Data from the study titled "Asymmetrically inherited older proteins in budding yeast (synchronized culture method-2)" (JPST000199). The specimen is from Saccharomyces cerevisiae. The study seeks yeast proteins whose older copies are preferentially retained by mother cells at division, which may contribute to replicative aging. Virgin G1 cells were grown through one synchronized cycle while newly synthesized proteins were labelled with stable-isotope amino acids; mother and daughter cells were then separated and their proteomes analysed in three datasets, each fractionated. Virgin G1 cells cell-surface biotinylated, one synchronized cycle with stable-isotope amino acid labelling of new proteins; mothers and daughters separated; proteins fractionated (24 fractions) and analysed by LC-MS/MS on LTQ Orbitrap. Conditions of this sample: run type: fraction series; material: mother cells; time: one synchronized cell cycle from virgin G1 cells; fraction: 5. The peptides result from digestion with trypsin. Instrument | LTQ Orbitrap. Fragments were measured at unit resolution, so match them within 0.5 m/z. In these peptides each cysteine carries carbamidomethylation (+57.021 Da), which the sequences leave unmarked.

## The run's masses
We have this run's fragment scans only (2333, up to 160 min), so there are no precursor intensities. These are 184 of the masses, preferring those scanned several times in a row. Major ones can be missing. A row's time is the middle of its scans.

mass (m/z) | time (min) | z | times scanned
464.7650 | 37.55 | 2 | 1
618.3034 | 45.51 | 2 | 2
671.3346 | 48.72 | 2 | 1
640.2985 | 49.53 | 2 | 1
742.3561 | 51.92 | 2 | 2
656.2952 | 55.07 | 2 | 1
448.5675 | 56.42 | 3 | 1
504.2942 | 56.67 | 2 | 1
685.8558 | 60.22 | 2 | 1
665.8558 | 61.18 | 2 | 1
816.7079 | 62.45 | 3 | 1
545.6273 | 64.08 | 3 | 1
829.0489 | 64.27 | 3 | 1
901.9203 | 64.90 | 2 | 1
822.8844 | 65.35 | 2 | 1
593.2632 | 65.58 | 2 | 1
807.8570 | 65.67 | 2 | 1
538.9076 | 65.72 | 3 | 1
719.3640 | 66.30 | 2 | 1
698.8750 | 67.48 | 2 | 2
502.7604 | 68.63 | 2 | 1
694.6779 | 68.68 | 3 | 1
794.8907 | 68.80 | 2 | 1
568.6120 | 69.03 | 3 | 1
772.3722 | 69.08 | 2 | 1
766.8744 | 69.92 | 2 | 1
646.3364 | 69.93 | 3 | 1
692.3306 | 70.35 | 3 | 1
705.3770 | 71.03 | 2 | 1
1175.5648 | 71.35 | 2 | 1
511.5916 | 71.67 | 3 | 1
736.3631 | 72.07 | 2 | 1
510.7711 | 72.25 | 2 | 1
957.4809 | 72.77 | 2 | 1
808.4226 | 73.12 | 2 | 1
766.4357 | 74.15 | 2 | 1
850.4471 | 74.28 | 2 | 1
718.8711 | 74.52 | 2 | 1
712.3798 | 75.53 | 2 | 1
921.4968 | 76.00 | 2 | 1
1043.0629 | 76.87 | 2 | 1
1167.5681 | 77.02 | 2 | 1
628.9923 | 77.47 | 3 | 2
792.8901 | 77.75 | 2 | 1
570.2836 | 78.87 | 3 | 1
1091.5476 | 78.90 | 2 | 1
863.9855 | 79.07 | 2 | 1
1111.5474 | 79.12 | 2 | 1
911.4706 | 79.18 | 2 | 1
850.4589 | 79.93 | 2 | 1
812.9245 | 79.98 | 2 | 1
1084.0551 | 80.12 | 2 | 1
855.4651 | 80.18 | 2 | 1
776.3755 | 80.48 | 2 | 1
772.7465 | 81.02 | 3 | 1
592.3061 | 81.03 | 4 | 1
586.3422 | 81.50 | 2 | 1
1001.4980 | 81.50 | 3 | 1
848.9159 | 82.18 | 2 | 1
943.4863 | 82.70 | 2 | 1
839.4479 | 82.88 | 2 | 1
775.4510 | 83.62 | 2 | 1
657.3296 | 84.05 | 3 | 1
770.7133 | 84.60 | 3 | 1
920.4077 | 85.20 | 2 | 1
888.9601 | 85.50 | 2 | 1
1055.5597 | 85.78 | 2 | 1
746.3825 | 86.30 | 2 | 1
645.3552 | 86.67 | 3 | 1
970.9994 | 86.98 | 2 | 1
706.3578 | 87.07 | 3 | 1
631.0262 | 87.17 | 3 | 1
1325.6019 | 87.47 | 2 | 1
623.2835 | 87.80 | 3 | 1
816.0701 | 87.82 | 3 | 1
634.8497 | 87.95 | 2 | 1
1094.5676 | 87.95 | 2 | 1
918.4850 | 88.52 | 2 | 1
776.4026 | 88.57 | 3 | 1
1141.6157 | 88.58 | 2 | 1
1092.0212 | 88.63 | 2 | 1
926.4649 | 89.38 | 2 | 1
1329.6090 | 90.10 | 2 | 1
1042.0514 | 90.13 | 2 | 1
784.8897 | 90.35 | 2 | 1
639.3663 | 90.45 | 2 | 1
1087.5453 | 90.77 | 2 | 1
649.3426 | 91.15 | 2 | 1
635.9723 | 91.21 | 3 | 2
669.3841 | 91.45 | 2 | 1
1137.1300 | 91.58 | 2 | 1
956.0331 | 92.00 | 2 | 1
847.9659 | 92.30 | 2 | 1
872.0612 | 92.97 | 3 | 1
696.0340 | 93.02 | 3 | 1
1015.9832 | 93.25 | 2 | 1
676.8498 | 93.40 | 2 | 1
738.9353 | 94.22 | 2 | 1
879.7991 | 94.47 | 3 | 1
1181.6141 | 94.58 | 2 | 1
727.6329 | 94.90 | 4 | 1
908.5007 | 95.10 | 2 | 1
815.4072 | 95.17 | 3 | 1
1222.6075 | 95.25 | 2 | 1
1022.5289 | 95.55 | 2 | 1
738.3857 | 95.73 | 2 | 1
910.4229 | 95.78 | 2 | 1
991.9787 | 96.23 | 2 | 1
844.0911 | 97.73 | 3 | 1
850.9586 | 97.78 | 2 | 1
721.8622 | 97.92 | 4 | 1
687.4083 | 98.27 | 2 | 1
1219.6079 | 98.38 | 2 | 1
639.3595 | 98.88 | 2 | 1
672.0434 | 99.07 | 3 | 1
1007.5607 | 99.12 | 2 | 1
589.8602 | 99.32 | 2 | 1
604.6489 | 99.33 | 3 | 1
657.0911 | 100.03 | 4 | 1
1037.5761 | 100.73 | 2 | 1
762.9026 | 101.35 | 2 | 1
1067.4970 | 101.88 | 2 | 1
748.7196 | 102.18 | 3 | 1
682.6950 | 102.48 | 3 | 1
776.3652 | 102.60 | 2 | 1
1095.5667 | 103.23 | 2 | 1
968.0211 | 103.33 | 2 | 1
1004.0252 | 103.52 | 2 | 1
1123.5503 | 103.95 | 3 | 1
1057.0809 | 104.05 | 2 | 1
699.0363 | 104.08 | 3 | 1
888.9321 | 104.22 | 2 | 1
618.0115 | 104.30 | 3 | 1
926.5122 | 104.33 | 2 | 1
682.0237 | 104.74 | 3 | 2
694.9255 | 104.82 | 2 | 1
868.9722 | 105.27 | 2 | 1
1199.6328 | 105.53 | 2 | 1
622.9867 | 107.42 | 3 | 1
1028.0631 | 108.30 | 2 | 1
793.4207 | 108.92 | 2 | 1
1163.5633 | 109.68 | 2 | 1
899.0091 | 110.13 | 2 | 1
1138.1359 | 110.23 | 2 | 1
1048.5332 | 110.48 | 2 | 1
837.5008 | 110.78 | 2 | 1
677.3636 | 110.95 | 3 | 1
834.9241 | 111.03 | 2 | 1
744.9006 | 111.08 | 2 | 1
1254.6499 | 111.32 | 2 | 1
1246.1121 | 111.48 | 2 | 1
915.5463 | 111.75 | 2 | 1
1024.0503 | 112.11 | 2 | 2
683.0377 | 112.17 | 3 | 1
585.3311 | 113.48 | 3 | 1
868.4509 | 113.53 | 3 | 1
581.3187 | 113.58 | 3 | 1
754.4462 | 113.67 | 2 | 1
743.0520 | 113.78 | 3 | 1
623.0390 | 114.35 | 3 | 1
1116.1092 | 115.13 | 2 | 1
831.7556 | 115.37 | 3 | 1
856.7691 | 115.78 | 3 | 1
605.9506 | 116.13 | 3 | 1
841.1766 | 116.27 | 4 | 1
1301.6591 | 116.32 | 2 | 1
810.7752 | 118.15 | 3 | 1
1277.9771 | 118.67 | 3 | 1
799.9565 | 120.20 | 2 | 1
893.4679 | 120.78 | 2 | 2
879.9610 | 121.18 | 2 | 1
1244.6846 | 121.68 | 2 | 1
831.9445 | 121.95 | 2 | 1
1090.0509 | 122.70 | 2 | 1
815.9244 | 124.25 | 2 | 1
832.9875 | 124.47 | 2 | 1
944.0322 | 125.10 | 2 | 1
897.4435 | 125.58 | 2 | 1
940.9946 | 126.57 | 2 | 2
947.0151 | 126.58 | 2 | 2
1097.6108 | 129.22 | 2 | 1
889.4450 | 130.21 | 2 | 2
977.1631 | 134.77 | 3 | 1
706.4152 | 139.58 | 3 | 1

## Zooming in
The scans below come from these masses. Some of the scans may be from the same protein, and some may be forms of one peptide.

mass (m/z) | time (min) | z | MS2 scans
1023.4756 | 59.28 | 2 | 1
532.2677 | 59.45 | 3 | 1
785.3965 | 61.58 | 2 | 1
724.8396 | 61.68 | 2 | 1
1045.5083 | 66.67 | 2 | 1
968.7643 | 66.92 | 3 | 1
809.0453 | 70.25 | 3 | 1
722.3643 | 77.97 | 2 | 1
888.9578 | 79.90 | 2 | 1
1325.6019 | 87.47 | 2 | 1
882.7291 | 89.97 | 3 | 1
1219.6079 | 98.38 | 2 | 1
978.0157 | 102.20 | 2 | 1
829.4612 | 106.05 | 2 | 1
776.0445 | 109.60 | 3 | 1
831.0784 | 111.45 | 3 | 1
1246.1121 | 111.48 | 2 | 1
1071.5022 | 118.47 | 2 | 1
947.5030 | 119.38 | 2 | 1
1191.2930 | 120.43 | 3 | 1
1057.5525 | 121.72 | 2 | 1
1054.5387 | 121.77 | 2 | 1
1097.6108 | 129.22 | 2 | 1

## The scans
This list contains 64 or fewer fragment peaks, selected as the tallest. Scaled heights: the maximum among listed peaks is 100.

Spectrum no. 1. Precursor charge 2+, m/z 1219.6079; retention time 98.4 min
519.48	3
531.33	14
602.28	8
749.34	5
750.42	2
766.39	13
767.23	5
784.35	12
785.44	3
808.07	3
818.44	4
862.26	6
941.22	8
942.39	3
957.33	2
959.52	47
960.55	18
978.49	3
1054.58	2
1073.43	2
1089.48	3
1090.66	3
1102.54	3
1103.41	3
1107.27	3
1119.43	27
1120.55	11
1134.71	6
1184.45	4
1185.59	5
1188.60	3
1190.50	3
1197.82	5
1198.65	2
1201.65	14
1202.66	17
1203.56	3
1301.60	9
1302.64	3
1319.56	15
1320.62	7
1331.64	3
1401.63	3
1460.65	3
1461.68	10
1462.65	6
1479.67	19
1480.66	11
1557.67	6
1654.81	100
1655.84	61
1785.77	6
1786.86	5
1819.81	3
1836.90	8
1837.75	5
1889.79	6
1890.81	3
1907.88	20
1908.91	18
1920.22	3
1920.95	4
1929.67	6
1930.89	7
Suggested sequence: LGPLQGSMPPELVCPPYAPGETK [0.99]
Assigned peaks:
531.33 y5
602.28 y6
766.39 b8-18
784.35 b8
785.44 b8 isotope
862.26 y8
959.52 y9
960.55 y9 isotope
978.49 b10
1089.48 b11-18
1119.43 y10
1120.55 y10 isotope
1134.71 y21^2
1202.66 b12-18
1301.60 b13-18
1319.56 b13
1320.62 b13 isotope
1331.64 y12
1460.65 y13
1461.68 b14-18
1479.67 b14
1480.66 b14 isotope
1557.67 y14
1654.81 y15
1655.84 y15 isotope
1785.77 y16
1786.86 y16 isotope
1819.81 b17-17
1836.90 b17
1837.75 b17 isotope
1889.79 b18-18
1907.88 b18
1908.91 b18 isotope

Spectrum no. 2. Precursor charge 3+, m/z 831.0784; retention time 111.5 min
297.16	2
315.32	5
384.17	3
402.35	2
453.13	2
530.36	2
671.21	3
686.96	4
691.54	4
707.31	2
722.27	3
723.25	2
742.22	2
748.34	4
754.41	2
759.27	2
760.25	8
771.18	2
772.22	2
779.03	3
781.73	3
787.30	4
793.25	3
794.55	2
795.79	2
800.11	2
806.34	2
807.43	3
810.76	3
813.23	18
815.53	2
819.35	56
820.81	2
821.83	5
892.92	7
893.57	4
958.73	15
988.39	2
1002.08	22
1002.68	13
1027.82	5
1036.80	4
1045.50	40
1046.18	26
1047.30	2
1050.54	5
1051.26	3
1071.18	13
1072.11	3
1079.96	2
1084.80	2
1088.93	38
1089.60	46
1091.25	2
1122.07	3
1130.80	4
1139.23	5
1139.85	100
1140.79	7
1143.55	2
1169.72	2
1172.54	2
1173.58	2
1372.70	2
Suggested sequence: GGVTSSSMEVLASLALNDNDFVHK [0.99]
Assigned peaks:
297.16 b4-18
315.32 b4
384.17 b5-18
402.35 b5
707.31 b8
722.27 y13^2
779.03 y14^2
819.35 y15-18^2 or b9-17
892.92 y16^2
958.73 y17^2
1002.08 y18^2
1045.50 y19^2
1088.93 y20^2
1139.85 y21^2

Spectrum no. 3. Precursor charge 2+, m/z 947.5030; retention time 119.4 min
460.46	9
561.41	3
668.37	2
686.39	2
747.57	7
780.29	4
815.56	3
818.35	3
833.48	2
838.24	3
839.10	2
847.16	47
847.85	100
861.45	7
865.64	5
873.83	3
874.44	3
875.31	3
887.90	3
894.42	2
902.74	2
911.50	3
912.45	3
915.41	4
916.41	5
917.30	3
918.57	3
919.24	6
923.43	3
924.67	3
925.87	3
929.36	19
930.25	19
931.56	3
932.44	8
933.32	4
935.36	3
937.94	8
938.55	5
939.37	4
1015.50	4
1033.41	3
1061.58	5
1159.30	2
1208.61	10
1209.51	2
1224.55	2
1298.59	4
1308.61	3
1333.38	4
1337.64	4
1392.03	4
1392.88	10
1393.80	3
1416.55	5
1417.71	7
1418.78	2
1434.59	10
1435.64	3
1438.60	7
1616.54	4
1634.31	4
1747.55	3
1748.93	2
Suggested sequence: VTAALTEFEANWTSILK [0.99]
Assigned peaks:
460.46 y4
561.41 y5
668.37 b7-18
686.39 b7
747.57 y6
833.48 b8
847.85 y15^2
861.45 y7
915.41 y8-17
932.44 y8
933.32 y8 isotope
938.55 parent-18^2
1015.50 b10-18
1033.41 b10
1061.58 y9
1208.61 y10
1209.51 y10 isotope
1337.64 y11
1416.55 b13-18
1417.71 b13-17
1418.78 b13-17 isotope
1434.59 b13
1435.64 b13 isotope
1438.60 y12

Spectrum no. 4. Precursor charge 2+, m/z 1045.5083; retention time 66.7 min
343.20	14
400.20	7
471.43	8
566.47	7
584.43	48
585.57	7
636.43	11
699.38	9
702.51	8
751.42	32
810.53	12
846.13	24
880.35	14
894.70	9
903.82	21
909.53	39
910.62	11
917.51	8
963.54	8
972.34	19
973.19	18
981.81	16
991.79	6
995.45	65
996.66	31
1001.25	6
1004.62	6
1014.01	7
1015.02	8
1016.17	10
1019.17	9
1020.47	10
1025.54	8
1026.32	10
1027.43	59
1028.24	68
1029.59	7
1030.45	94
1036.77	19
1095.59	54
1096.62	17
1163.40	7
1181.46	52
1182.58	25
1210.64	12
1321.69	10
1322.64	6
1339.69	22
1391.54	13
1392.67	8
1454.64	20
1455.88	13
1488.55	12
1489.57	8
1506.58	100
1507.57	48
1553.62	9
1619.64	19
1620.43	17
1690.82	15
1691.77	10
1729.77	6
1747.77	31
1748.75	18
Suggested sequence: FHDHVDEDGEPIDIKPVK [0.99]
Assigned peaks:
343.20 y3
400.20 b3
471.43 y4
566.47 y5-18
584.43 y5
585.57 y5 isotope
636.43 b5
699.38 y6
751.42 b6
810.53 b14^2
846.13 y15^2
880.35 b7
909.53 y8
910.62 y8 isotope
972.34 b17^2 or y17^2
995.45 b8
1036.77 parent-18^2
1095.59 y10
1096.62 y10 isotope
1163.40 b10-18
1181.46 b10
1182.58 b10 isotope
1210.64 y11
1321.69 y12-18
1339.69 y12
1391.54 b12
1392.67 b12 isotope
1454.64 y13
1488.55 b13-18
1506.58 b13
1507.57 b13 isotope
1619.64 b14
1690.82 y15
1691.77 y15 isotope
1729.77 b15-18
1747.77 b15
1748.75 b15 isotope

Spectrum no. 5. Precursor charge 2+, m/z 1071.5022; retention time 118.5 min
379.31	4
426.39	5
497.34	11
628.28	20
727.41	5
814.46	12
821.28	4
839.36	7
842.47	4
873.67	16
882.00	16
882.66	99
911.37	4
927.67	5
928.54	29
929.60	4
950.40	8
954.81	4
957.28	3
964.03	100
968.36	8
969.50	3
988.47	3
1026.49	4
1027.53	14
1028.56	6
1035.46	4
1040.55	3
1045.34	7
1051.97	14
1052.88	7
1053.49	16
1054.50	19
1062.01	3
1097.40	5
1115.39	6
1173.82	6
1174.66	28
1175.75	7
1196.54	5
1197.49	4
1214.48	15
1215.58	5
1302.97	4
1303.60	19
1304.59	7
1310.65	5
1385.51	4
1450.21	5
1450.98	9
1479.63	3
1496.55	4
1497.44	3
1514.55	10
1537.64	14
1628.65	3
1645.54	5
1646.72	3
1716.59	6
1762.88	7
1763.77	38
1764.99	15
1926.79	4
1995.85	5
Suggested sequence: SQYPESFEFVNSVMACLK(+6.02) [0.99]
Assigned peaks:
426.39 y3
497.34 y4
628.28 y5
727.41 y6
814.46 y7
821.28 b7-18
839.36 b7
873.67 y15-18^2
882.66 y15^2
911.37 y8-17
928.54 y8
929.60 y8 isotope
950.40 b8-18
964.03 y16^2
968.36 b8
969.50 b8 isotope
1027.53 y9
1028.56 y9 isotope
1097.40 b9-18
1115.39 b9
1174.66 y10
1175.75 y10 isotope
1196.54 b10-18
1214.48 b10
1215.58 b10 isotope
1303.60 y11
1304.59 y11 isotope
1310.65 b11-18
1496.55 b13-18
1497.44 b13-18 isotope
1514.55 b13
1537.64 y13
1628.65 b14-17
1716.59 b15
1763.77 y15
1926.79 y16

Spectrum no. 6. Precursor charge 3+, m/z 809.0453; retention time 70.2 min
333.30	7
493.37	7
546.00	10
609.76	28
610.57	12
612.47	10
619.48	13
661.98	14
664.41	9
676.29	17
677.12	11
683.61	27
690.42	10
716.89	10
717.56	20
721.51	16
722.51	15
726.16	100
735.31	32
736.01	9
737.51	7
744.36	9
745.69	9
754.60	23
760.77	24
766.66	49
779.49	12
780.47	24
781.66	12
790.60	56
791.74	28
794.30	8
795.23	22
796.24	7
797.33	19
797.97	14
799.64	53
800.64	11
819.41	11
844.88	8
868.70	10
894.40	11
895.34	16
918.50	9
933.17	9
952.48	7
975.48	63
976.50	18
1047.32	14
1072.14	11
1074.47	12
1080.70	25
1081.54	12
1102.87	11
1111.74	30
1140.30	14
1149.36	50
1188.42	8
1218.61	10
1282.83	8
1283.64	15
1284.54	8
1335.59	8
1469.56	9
Suggested sequence: KHNEIDHSEFNVGVEEEVEGK [0.99]
Assigned peaks:
333.30 y3
546.00 b9^2
619.48 b10^2
676.29 b11^2
690.42 y6
716.89 b12-18^2
726.16 b12^2
737.51 b6
754.60 b13^2
766.66 y20^3
819.41 y7
844.88 y15^2
868.70 b15^2
918.50 y8
933.17 b16^2
975.48 y9
976.50 y9 isotope
1047.32 b18^2
1074.47 y10
1080.70 y19^2
1111.74 b19^2
1140.30 b20^2 or y20-18^2
1149.36 y20^2
1188.42 y11
1335.59 y12

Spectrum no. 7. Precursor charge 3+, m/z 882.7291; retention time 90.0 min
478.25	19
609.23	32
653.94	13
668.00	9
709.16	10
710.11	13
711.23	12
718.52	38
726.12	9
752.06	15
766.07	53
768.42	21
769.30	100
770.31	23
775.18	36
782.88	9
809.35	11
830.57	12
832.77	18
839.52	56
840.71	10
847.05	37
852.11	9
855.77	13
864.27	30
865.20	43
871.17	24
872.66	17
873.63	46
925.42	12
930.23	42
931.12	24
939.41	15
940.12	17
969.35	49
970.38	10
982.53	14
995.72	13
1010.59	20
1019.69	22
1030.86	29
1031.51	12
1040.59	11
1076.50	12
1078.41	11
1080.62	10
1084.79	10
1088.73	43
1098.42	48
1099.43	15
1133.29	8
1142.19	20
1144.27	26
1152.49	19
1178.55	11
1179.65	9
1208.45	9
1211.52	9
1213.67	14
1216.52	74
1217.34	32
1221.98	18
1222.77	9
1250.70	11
Suggested sequence: LTGAQDAMGHPVQEIESLCMNCGK [0.99]
Assigned peaks:
478.25 y4
609.23 y5
653.94 b13^2
718.52 b14^2
766.07 b15-18^2
769.30 y6
775.18 b15^2
832.77 y14^2
839.52 b16^2
930.23 y16^2
939.41 b18^2
969.35 y8
970.38 y8 isotope
982.53 b10
995.72 y17^2
1019.69 b19^2
1030.86 y18^2
1088.73 y19^2
1098.42 y9
1099.43 y9 isotope
1142.19 b21^2
1152.49 y20^2
1178.55 b12
1179.65 b12 isotope
1211.52 y10
1216.52 y22^2
1221.98 b22^2
1250.70 b23^2

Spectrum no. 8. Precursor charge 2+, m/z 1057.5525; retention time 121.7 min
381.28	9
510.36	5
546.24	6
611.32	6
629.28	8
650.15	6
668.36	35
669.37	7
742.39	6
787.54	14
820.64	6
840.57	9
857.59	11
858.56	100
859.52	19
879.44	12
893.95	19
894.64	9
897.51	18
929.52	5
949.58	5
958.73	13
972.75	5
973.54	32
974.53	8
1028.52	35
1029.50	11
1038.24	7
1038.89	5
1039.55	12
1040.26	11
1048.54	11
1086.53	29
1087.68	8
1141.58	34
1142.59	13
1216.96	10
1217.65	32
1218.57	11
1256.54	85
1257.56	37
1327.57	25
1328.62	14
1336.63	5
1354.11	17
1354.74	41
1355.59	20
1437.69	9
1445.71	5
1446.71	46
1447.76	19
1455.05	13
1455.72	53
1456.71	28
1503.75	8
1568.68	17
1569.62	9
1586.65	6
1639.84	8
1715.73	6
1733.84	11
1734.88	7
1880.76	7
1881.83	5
Suggested sequence: VVEFAITHMIDALGTEFSK(+6.02) [0.99]
Assigned peaks:
546.24 b5
742.39 b7-18
787.54 y7
820.64 y15^2
840.57 y8-18
858.56 y8
859.52 y8 isotope
879.44 b8-18
893.95 y16^2
897.51 b8
949.58 y17-18^2
958.73 y17^2
973.54 y9
974.53 y9 isotope
1028.52 b9
1029.50 b9 isotope
1048.54 parent-18^2
1086.53 y10
1087.68 y10 isotope
1141.58 b10
1142.59 b10 isotope
1217.65 y11
1218.57 y11 isotope
1256.54 b11
1257.56 b11 isotope
1327.57 b12
1328.62 b12 isotope
1336.63 y12-18
1354.74 y12
1355.59 y12 isotope
1437.69 y13-18
1455.72 y13
1456.71 y13 isotope
1568.68 y14
1569.62 y14 isotope
1639.84 y15

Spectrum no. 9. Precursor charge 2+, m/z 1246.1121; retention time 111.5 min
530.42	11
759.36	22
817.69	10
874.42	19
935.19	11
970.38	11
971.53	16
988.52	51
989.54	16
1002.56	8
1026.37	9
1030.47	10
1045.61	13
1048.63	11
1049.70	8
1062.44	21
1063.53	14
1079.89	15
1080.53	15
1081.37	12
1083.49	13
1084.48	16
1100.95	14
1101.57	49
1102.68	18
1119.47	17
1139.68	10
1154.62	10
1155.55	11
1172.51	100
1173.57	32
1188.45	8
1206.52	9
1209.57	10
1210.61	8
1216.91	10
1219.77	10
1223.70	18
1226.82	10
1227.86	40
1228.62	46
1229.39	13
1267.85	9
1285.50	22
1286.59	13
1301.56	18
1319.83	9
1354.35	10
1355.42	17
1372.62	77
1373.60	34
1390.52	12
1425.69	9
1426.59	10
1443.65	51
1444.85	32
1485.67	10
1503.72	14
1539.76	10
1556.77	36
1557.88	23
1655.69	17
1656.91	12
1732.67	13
Suggested sequence: GGVTSSSMEVLASLALNDNDFVHK [0.99]
Assigned peaks:
759.36 y6
874.42 y7
970.38 y8-18
988.52 y8
989.54 y8 isotope
1030.47 b11-18
1045.61 y19^2
1083.49 y9-18
1084.48 y9-17
1101.57 y9
1102.68 y9 isotope
1119.47 b12
1139.68 y21^2
1155.55 y10-17
1172.51 y10
1173.57 y10 isotope
1188.45 b13-18
1206.52 b13
1285.50 y11
1286.59 y11 isotope
1301.56 b14-18
1372.62 y12
1373.60 y12 isotope
1390.52 b15
1425.69 y13-18
1443.65 y13
1485.67 b16-18
1503.72 b16
1539.76 y14-17
1556.77 y14
1557.88 y14 isotope
1655.69 y15
1732.67 b18

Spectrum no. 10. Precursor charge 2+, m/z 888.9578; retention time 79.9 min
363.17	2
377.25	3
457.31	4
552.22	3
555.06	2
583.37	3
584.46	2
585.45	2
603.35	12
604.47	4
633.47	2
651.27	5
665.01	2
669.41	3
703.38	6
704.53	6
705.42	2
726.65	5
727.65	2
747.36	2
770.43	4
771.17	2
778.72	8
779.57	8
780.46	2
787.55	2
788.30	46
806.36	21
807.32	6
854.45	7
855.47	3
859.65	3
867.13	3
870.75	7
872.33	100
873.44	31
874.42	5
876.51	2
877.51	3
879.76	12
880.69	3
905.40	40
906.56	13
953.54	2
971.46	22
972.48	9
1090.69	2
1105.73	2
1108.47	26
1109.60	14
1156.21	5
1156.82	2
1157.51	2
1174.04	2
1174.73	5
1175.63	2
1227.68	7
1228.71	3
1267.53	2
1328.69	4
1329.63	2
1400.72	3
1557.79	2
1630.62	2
Suggested sequence: QKKTFDVINPSNEEK [0.60]
Assigned peaks:
703.38 y6
879.76 parent-18^2

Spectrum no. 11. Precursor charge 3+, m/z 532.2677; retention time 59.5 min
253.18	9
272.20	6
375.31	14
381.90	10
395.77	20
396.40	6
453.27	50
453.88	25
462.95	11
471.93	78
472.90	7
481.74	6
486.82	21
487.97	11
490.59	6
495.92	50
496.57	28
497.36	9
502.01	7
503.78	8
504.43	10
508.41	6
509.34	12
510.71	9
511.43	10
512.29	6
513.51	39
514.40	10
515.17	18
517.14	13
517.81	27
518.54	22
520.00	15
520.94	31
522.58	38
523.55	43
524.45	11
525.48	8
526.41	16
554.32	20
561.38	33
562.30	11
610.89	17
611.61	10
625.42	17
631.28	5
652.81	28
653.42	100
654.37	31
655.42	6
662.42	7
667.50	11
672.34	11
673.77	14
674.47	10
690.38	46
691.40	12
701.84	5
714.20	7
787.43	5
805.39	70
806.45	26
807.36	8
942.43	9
Suggested sequence: not identified

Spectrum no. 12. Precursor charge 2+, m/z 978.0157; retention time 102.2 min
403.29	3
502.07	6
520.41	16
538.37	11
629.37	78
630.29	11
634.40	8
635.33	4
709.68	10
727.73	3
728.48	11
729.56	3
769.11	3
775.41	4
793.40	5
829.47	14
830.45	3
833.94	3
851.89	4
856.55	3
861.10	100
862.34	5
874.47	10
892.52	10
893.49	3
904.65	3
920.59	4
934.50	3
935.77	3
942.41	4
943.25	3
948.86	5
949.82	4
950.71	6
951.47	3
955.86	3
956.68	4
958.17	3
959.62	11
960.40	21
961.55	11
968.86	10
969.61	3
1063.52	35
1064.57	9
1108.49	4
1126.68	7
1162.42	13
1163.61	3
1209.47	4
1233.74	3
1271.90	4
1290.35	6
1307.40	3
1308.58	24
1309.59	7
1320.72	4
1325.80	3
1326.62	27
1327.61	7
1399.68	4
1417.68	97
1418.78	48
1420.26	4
Suggested sequence: LRHVELDPTTYQVDLR [0.90]
Assigned peaks:
403.29 y3
502.07 y4
793.40 y6
942.41 b8-18
960.40 b8
961.55 b8 isotope
968.86 parent-18^2
1162.42 b10
1163.61 b10 isotope
1308.58 b11-17
1309.59 b11-17 isotope
1320.72 y11

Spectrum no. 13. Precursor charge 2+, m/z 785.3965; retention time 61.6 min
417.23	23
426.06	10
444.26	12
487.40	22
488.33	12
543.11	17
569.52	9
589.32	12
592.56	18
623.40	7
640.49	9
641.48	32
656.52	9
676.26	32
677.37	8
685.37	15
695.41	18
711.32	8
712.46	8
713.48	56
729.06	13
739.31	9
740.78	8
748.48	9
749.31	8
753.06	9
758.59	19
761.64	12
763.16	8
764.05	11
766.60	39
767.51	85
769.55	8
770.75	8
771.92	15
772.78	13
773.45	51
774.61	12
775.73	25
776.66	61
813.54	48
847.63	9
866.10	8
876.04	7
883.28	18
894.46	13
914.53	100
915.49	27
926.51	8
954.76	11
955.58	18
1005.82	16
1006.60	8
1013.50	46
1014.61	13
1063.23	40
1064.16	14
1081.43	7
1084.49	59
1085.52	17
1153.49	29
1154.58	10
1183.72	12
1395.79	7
Suggested sequence: ISGEVAVTHSGDLER [0.99]
Assigned peaks:
417.23 y3
589.32 y5
592.56 y11^2
676.26 y6
677.37 y6 isotope
685.37 y13^2
729.06 y14^2
739.31 b8-18
776.66 parent-18^2
813.54 y7
894.46 b9
914.53 y8
915.49 y8 isotope
1013.50 y9
1014.61 y9 isotope
1084.49 y10
1085.52 y10 isotope
1153.49 b12
1154.58 b12 isotope
1183.72 y11
1395.79 b14

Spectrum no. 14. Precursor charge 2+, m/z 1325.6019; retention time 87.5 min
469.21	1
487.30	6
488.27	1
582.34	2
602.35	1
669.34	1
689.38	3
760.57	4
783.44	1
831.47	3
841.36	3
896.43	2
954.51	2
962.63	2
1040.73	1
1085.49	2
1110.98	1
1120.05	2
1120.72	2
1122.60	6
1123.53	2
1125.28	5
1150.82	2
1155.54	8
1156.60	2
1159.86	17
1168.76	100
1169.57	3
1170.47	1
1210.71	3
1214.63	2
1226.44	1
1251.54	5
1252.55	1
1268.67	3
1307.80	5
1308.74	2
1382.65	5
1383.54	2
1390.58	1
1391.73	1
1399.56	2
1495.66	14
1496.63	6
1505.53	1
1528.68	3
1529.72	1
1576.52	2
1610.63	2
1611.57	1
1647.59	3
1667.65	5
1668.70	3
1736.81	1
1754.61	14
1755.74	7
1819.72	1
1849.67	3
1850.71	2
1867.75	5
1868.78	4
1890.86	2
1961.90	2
Suggested sequence: AKDPHAYISGDIMECMAASDNVVR [0.99]
Assigned peaks:
487.30 y4
488.27 y4 isotope
689.38 y6
760.57 y7
831.47 y8
896.43 b8
1120.05 y20^2
1122.60 y10
1123.53 y10 isotope
1155.54 b11
1156.60 b11 isotope
1159.86 y21-18^2
1168.76 y21^2
1251.54 y11
1252.55 y11 isotope
1268.67 b12
1495.66 y13
1496.63 y13 isotope
1528.68 b14
1529.72 b14 isotope
1610.63 y14
1611.57 y14 isotope
1667.65 y15
1668.70 y15 isotope
1754.61 y16
1755.74 y16 isotope
1867.75 y17
1868.78 y17 isotope
1890.86 b17
1961.90 b18

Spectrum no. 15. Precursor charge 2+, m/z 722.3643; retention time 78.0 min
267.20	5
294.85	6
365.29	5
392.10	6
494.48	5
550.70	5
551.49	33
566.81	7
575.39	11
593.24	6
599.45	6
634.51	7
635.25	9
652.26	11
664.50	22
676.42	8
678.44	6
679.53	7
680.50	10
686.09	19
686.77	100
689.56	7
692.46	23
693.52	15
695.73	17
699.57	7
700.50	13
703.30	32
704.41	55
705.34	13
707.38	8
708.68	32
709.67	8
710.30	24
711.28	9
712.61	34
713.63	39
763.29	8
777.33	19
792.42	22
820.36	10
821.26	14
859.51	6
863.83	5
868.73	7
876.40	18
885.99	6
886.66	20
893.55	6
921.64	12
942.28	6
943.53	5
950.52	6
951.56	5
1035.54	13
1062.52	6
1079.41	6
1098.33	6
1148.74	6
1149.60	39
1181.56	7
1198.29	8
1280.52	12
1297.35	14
Suggested sequence: YMNNEQIGELVK(+6.02) [0.99]
Assigned peaks:
267.20 a2
365.29 y3
392.10 b3-17
494.48 y4
551.49 y5
575.39 y10^2
635.25 b5-17
652.26 b5
664.50 y6
713.63 parent-18^2
763.29 b6-17
792.42 y7
876.40 b7-17
893.55 b7
921.64 y8
950.52 b8
1035.54 y9
1062.52 b9-17
1079.41 b9
1149.60 y10
1280.52 y11

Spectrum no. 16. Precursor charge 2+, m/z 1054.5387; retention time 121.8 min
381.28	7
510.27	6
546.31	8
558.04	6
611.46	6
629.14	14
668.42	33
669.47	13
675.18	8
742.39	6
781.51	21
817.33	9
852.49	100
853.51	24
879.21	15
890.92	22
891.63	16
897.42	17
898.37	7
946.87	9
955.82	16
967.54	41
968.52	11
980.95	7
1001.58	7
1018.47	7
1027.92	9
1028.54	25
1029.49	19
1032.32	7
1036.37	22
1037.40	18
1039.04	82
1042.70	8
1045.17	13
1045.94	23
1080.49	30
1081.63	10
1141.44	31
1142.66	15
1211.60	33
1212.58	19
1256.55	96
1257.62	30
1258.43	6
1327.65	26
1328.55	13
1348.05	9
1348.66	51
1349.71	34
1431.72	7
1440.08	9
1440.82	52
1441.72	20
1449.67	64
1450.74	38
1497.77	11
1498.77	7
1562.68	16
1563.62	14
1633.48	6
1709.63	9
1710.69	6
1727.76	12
Compared with scan 8, this peptide measures about 6.03 Da lighter. Recurring here: that scan's b5, b8, b9, b10, b11 and b12. Shifted by that mass: that scan's y7 to 781.51, y8 to 852.49, y9 to 967.54, y10 to 1080.49, y11 to 1211.60.
Suggested sequence: VVEFAITHMIDALGTEFSK [0.99]
Assigned peaks:
381.28 y3
510.27 y4
546.31 b5
611.46 y5
668.42 y6
669.47 y6 isotope
675.18 y12^2
742.39 b7-18
781.51 y7
817.33 y15^2
852.49 y8
853.51 y8 isotope
890.92 y16^2
897.42 b8
898.37 b8 isotope
955.82 y17^2
967.54 y9
968.52 y9 isotope
1028.54 b9
1029.49 b9 isotope
1080.49 y10
1081.63 y10 isotope
1141.44 b10
1211.60 y11
1212.58 y11 isotope
1256.55 b11
1257.62 b11 isotope
1327.65 b12
1328.55 b12 isotope
1348.66 y12
1349.71 y12 isotope
1431.72 y13-18
1440.82 b13
1441.72 b13 isotope
1449.67 y13
1450.74 y13 isotope
1497.77 b14
1498.77 b14 isotope
1562.68 y14
1563.62 y14 isotope
1727.76 b16

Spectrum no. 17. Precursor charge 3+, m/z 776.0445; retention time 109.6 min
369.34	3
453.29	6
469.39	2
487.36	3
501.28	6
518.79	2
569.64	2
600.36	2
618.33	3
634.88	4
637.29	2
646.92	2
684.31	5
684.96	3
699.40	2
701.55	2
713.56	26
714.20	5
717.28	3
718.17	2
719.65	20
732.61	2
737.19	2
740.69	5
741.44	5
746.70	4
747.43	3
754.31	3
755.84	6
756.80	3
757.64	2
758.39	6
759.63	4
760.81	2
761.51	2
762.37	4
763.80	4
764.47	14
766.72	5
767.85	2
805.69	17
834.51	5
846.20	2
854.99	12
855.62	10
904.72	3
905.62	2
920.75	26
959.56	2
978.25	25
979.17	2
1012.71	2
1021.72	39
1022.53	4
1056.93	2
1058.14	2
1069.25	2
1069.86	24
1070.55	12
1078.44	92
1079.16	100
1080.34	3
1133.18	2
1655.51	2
Suggested sequence: AVNSDMVEIVMTMAPHVPQEK [0.99]
Assigned peaks:
369.34 y6^2
453.29 y8^2
487.36 b5
501.28 y4
518.79 y9^2
569.64 y10^2
618.33 b6
634.88 y11^2
684.31 y12^2
713.56 y19-18^3
717.28 b7
719.65 y19^3
805.69 y14^2
834.51 y7
854.99 y15^2 or b16-18^2
920.75 y16^2
959.56 b9
978.25 y17^2
1021.72 y18^2
1069.86 y19-18^2 or y19-17^2
1078.44 y19^2

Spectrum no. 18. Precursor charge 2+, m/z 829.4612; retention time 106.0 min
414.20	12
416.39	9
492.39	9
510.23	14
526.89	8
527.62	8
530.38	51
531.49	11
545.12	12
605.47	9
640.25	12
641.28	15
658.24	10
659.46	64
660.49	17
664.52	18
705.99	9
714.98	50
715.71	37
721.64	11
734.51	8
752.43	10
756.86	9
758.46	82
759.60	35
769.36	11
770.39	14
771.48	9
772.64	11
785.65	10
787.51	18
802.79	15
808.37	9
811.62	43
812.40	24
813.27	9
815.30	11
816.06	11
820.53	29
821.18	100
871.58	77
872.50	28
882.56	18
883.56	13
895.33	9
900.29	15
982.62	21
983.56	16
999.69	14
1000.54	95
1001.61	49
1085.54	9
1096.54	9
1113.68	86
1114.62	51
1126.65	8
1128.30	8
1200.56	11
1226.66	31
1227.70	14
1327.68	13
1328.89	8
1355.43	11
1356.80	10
Suggested sequence: NDTTLLEIVENLKR [0.99]
Assigned peaks:
414.20 b4-18
416.39 y3
530.38 y4
531.49 y4 isotope
641.28 b6-17
658.24 b6
659.46 y5
660.49 y5 isotope
664.52 y11^2
714.98 y12^2
758.46 y6
759.60 y6 isotope
769.36 b7-18
770.39 b7-17
771.48 b7-17 isotope
772.64 y13^2
787.51 b7
820.53 parent-18^2
871.58 y7
872.50 y7 isotope
882.56 b8-18
982.62 y8-18 or b9-17
999.69 b9
1000.54 y8
1001.61 y8 isotope
1113.68 y9
1114.62 y9 isotope
1226.66 y10
1227.70 y10 isotope
1327.68 y11 or a12

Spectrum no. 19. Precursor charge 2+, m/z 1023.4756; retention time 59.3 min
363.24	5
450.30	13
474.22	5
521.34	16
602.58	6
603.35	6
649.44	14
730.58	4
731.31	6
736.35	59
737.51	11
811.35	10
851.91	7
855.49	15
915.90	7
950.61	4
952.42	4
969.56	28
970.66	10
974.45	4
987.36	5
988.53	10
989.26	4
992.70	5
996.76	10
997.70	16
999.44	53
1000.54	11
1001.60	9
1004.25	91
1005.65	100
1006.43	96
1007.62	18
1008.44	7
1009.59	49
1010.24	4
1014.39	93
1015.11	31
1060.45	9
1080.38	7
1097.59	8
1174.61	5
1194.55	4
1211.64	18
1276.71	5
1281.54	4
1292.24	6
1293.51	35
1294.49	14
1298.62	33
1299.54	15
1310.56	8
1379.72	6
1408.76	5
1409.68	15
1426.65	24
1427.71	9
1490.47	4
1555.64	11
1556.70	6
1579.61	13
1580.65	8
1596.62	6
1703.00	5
Suggested sequence: QSQFEQSNQNLSQASSEK(+6.02) [0.99]
Assigned peaks:
474.22 b4-17
731.31 b6-17
851.91 y15^2
855.49 y8
915.90 y16^2
950.61 y17-18^2
952.42 y9-17
969.56 y9
970.66 y9 isotope
1014.39 parent-18^2
1060.45 b9-17
1097.59 y10
1174.61 b10-17
1194.55 y11-17
1211.64 y11
1281.54 y12-17
1298.62 y12
1299.54 y12 isotope
1408.76 y13-18
1409.68 y13-17
1426.65 y13
1427.71 y13 isotope
1555.64 y14
1556.70 y14 isotope

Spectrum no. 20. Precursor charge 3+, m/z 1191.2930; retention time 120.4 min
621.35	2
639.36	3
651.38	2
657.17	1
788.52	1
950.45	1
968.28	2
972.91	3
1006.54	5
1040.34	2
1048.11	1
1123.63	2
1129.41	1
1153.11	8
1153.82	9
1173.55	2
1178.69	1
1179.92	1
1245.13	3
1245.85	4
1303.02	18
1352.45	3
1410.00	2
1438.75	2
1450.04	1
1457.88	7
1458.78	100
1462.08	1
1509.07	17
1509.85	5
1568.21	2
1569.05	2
Suggested sequence: unidentified

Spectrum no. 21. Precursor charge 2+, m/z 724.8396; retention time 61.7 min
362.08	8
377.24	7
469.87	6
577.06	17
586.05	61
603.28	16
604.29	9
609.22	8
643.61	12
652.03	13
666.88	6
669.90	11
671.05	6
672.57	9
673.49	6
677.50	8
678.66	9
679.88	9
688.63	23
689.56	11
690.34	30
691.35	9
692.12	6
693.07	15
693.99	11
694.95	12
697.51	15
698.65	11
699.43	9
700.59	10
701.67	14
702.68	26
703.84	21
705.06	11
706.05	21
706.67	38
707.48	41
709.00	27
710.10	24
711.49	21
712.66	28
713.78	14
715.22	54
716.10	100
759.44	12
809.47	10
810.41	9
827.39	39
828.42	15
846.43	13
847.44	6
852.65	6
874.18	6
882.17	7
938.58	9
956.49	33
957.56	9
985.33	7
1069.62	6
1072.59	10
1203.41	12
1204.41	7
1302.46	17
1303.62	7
Suggested sequence: YDTIEHSPEMVK [0.99]
Assigned peaks:
362.08 b3-18
377.24 y3
469.87 y8-18^2
586.05 y10^2
603.28 y5
690.34 y6
691.35 y6 isotope
716.10 parent-18^2
759.44 b6
827.39 y7
828.42 y7 isotope
846.43 b7
847.44 b7 isotope
956.49 y8
957.56 y8 isotope
1069.62 y9
1072.59 b9
1203.41 b10
1204.41 b10 isotope
1302.46 b11
1303.62 b11 isotope

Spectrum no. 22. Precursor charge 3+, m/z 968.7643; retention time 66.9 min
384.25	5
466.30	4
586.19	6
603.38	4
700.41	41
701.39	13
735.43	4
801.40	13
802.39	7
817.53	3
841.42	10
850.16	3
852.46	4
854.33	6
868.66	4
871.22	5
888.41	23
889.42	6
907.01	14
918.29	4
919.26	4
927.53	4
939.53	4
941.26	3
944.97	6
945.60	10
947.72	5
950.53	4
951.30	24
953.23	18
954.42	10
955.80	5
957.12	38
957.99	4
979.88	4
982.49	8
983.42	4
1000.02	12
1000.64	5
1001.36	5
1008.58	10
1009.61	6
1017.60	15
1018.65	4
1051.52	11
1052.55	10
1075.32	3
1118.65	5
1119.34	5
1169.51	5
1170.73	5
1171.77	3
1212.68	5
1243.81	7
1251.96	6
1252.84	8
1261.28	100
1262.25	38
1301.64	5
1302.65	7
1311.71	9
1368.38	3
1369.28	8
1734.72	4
Suggested sequence: APNTPSTSDEPSSSSSSDLYSTPHYQR(+6.02) [0.90]
Assigned peaks:
384.25 b4
801.40 b17-18^2
817.53 y14^2
841.42 y23^3
854.33 b9-17
871.22 b9
907.01 y25-18^3
953.23 y17^2
982.49 b10-18
1008.58 y18-18^2
1017.60 y18^2
1075.32 y19^2
1118.65 y20^2
1170.73 y9
1171.77 y9 isotope
1212.68 y22^2
1261.28 y23^2
1302.65 y24-18^2
1311.71 y24^2
1734.72 b18

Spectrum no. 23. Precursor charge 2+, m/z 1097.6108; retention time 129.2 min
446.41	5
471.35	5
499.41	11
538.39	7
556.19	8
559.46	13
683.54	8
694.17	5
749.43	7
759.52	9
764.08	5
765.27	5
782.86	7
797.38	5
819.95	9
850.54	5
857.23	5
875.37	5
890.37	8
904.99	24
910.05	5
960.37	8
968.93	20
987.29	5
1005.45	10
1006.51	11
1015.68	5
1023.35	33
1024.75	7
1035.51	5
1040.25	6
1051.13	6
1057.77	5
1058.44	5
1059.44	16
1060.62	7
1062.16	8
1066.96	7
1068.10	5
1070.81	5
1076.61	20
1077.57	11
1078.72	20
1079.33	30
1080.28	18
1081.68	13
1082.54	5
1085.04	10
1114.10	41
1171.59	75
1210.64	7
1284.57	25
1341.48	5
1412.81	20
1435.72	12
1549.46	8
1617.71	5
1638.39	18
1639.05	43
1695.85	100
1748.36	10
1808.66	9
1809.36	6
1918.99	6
Suggested sequence: SGIQLGPEQLAPLMTVLGLEK [0.99]
Assigned peaks:
446.41 y4
471.35 a5
499.41 b5
538.39 b6-18
556.19 b6
559.46 y5
759.52 y7
819.95 y15^2
890.37 y8
904.99 y17^2
968.93 y18^2
1005.45 b10-18
1006.51 b10-17
1023.35 b10
1076.61 b11-18
1171.59 y11
1284.57 y12
1412.81 y13
1435.72 b14
1617.71 b16-18
1639.05 y15
1695.85 y16

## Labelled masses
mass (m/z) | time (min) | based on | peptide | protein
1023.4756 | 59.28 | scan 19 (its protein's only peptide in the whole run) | QSQFEQSNQNLSQASSEK(+6.02) | COX20 (rests on one peptide)
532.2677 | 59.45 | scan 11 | unknown | -
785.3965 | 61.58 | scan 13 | ISGEVAVTHSGDLER | RTT107
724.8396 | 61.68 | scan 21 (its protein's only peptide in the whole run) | YDTIEHSPEMVK | ZNG1 (rests on one peptide)
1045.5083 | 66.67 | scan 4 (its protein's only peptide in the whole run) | FHDHVDEDGEPIDIKPVK | CRN1 (rests on one peptide)
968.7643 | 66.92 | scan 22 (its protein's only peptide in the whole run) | APNTPSTSDEPSSSSSSDLYSTPHYQR(+6.02) | MDS3 (rests on one peptide)
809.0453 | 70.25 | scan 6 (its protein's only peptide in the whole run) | KHNEIDHSEFNVGVEEEVEGK | EBP2 (rests on one peptide)
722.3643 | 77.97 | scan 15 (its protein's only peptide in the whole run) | YMNNEQIGELVK(+6.02) | NMD5 (rests on one peptide)
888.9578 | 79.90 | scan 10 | QKKTFDVINPSNEEK (uncertain) | ALD5, if the peptide is right
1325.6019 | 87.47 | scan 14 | AKDPHAYISGDIMECMAASDNVVR | PMI40
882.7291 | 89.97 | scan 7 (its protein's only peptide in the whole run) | LTGAQDAMGHPVQEIESLCMNCGK | ZPR1 (rests on one peptide)
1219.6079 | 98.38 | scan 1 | LGPLQGSMPPELVCPPYAPGETK | CYB2
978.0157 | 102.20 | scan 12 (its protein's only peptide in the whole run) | LRHVELDPTTYQVDLR | DPL1 (rests on one peptide)
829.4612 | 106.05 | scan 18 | NDTTLLEIVENLKR | GDH2
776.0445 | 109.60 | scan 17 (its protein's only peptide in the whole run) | AVNSDMVEIVMTMAPHVPQEK | CUE4 (rests on one peptide)
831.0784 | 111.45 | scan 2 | GGVTSSSMEVLASLALNDNDFVHK | GDH2
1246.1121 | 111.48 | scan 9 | GGVTSSSMEVLASLALNDNDFVHK | GDH2
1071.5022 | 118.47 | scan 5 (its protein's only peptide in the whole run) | SQYPESFEFVNSVMACLK(+6.02) | TYR1 (rests on one peptide)
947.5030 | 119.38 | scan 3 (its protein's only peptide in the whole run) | VTAALTEFEANWTSILK | ISY1 (rests on one peptide)
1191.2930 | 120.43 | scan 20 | unknown | -
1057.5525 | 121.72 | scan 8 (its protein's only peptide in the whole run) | VVEFAITHMIDALGTEFSK(+6.02) | SCL1 (rests on one peptide)
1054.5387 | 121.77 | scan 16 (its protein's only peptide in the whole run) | VVEFAITHMIDALGTEFSK | SCL1 (rests on one peptide)
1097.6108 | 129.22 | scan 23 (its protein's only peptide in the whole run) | SGIQLGPEQLAPLMTVLGLEK | YGL041W-A (rests on one peptide)

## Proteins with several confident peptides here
- Scans 2, 9 and 18: 2 peptides of NAD-specific glutamate dehydrogenase (GDH2, P33327). These scans cover residues 421-434 and 920-943 of its 1092 residues.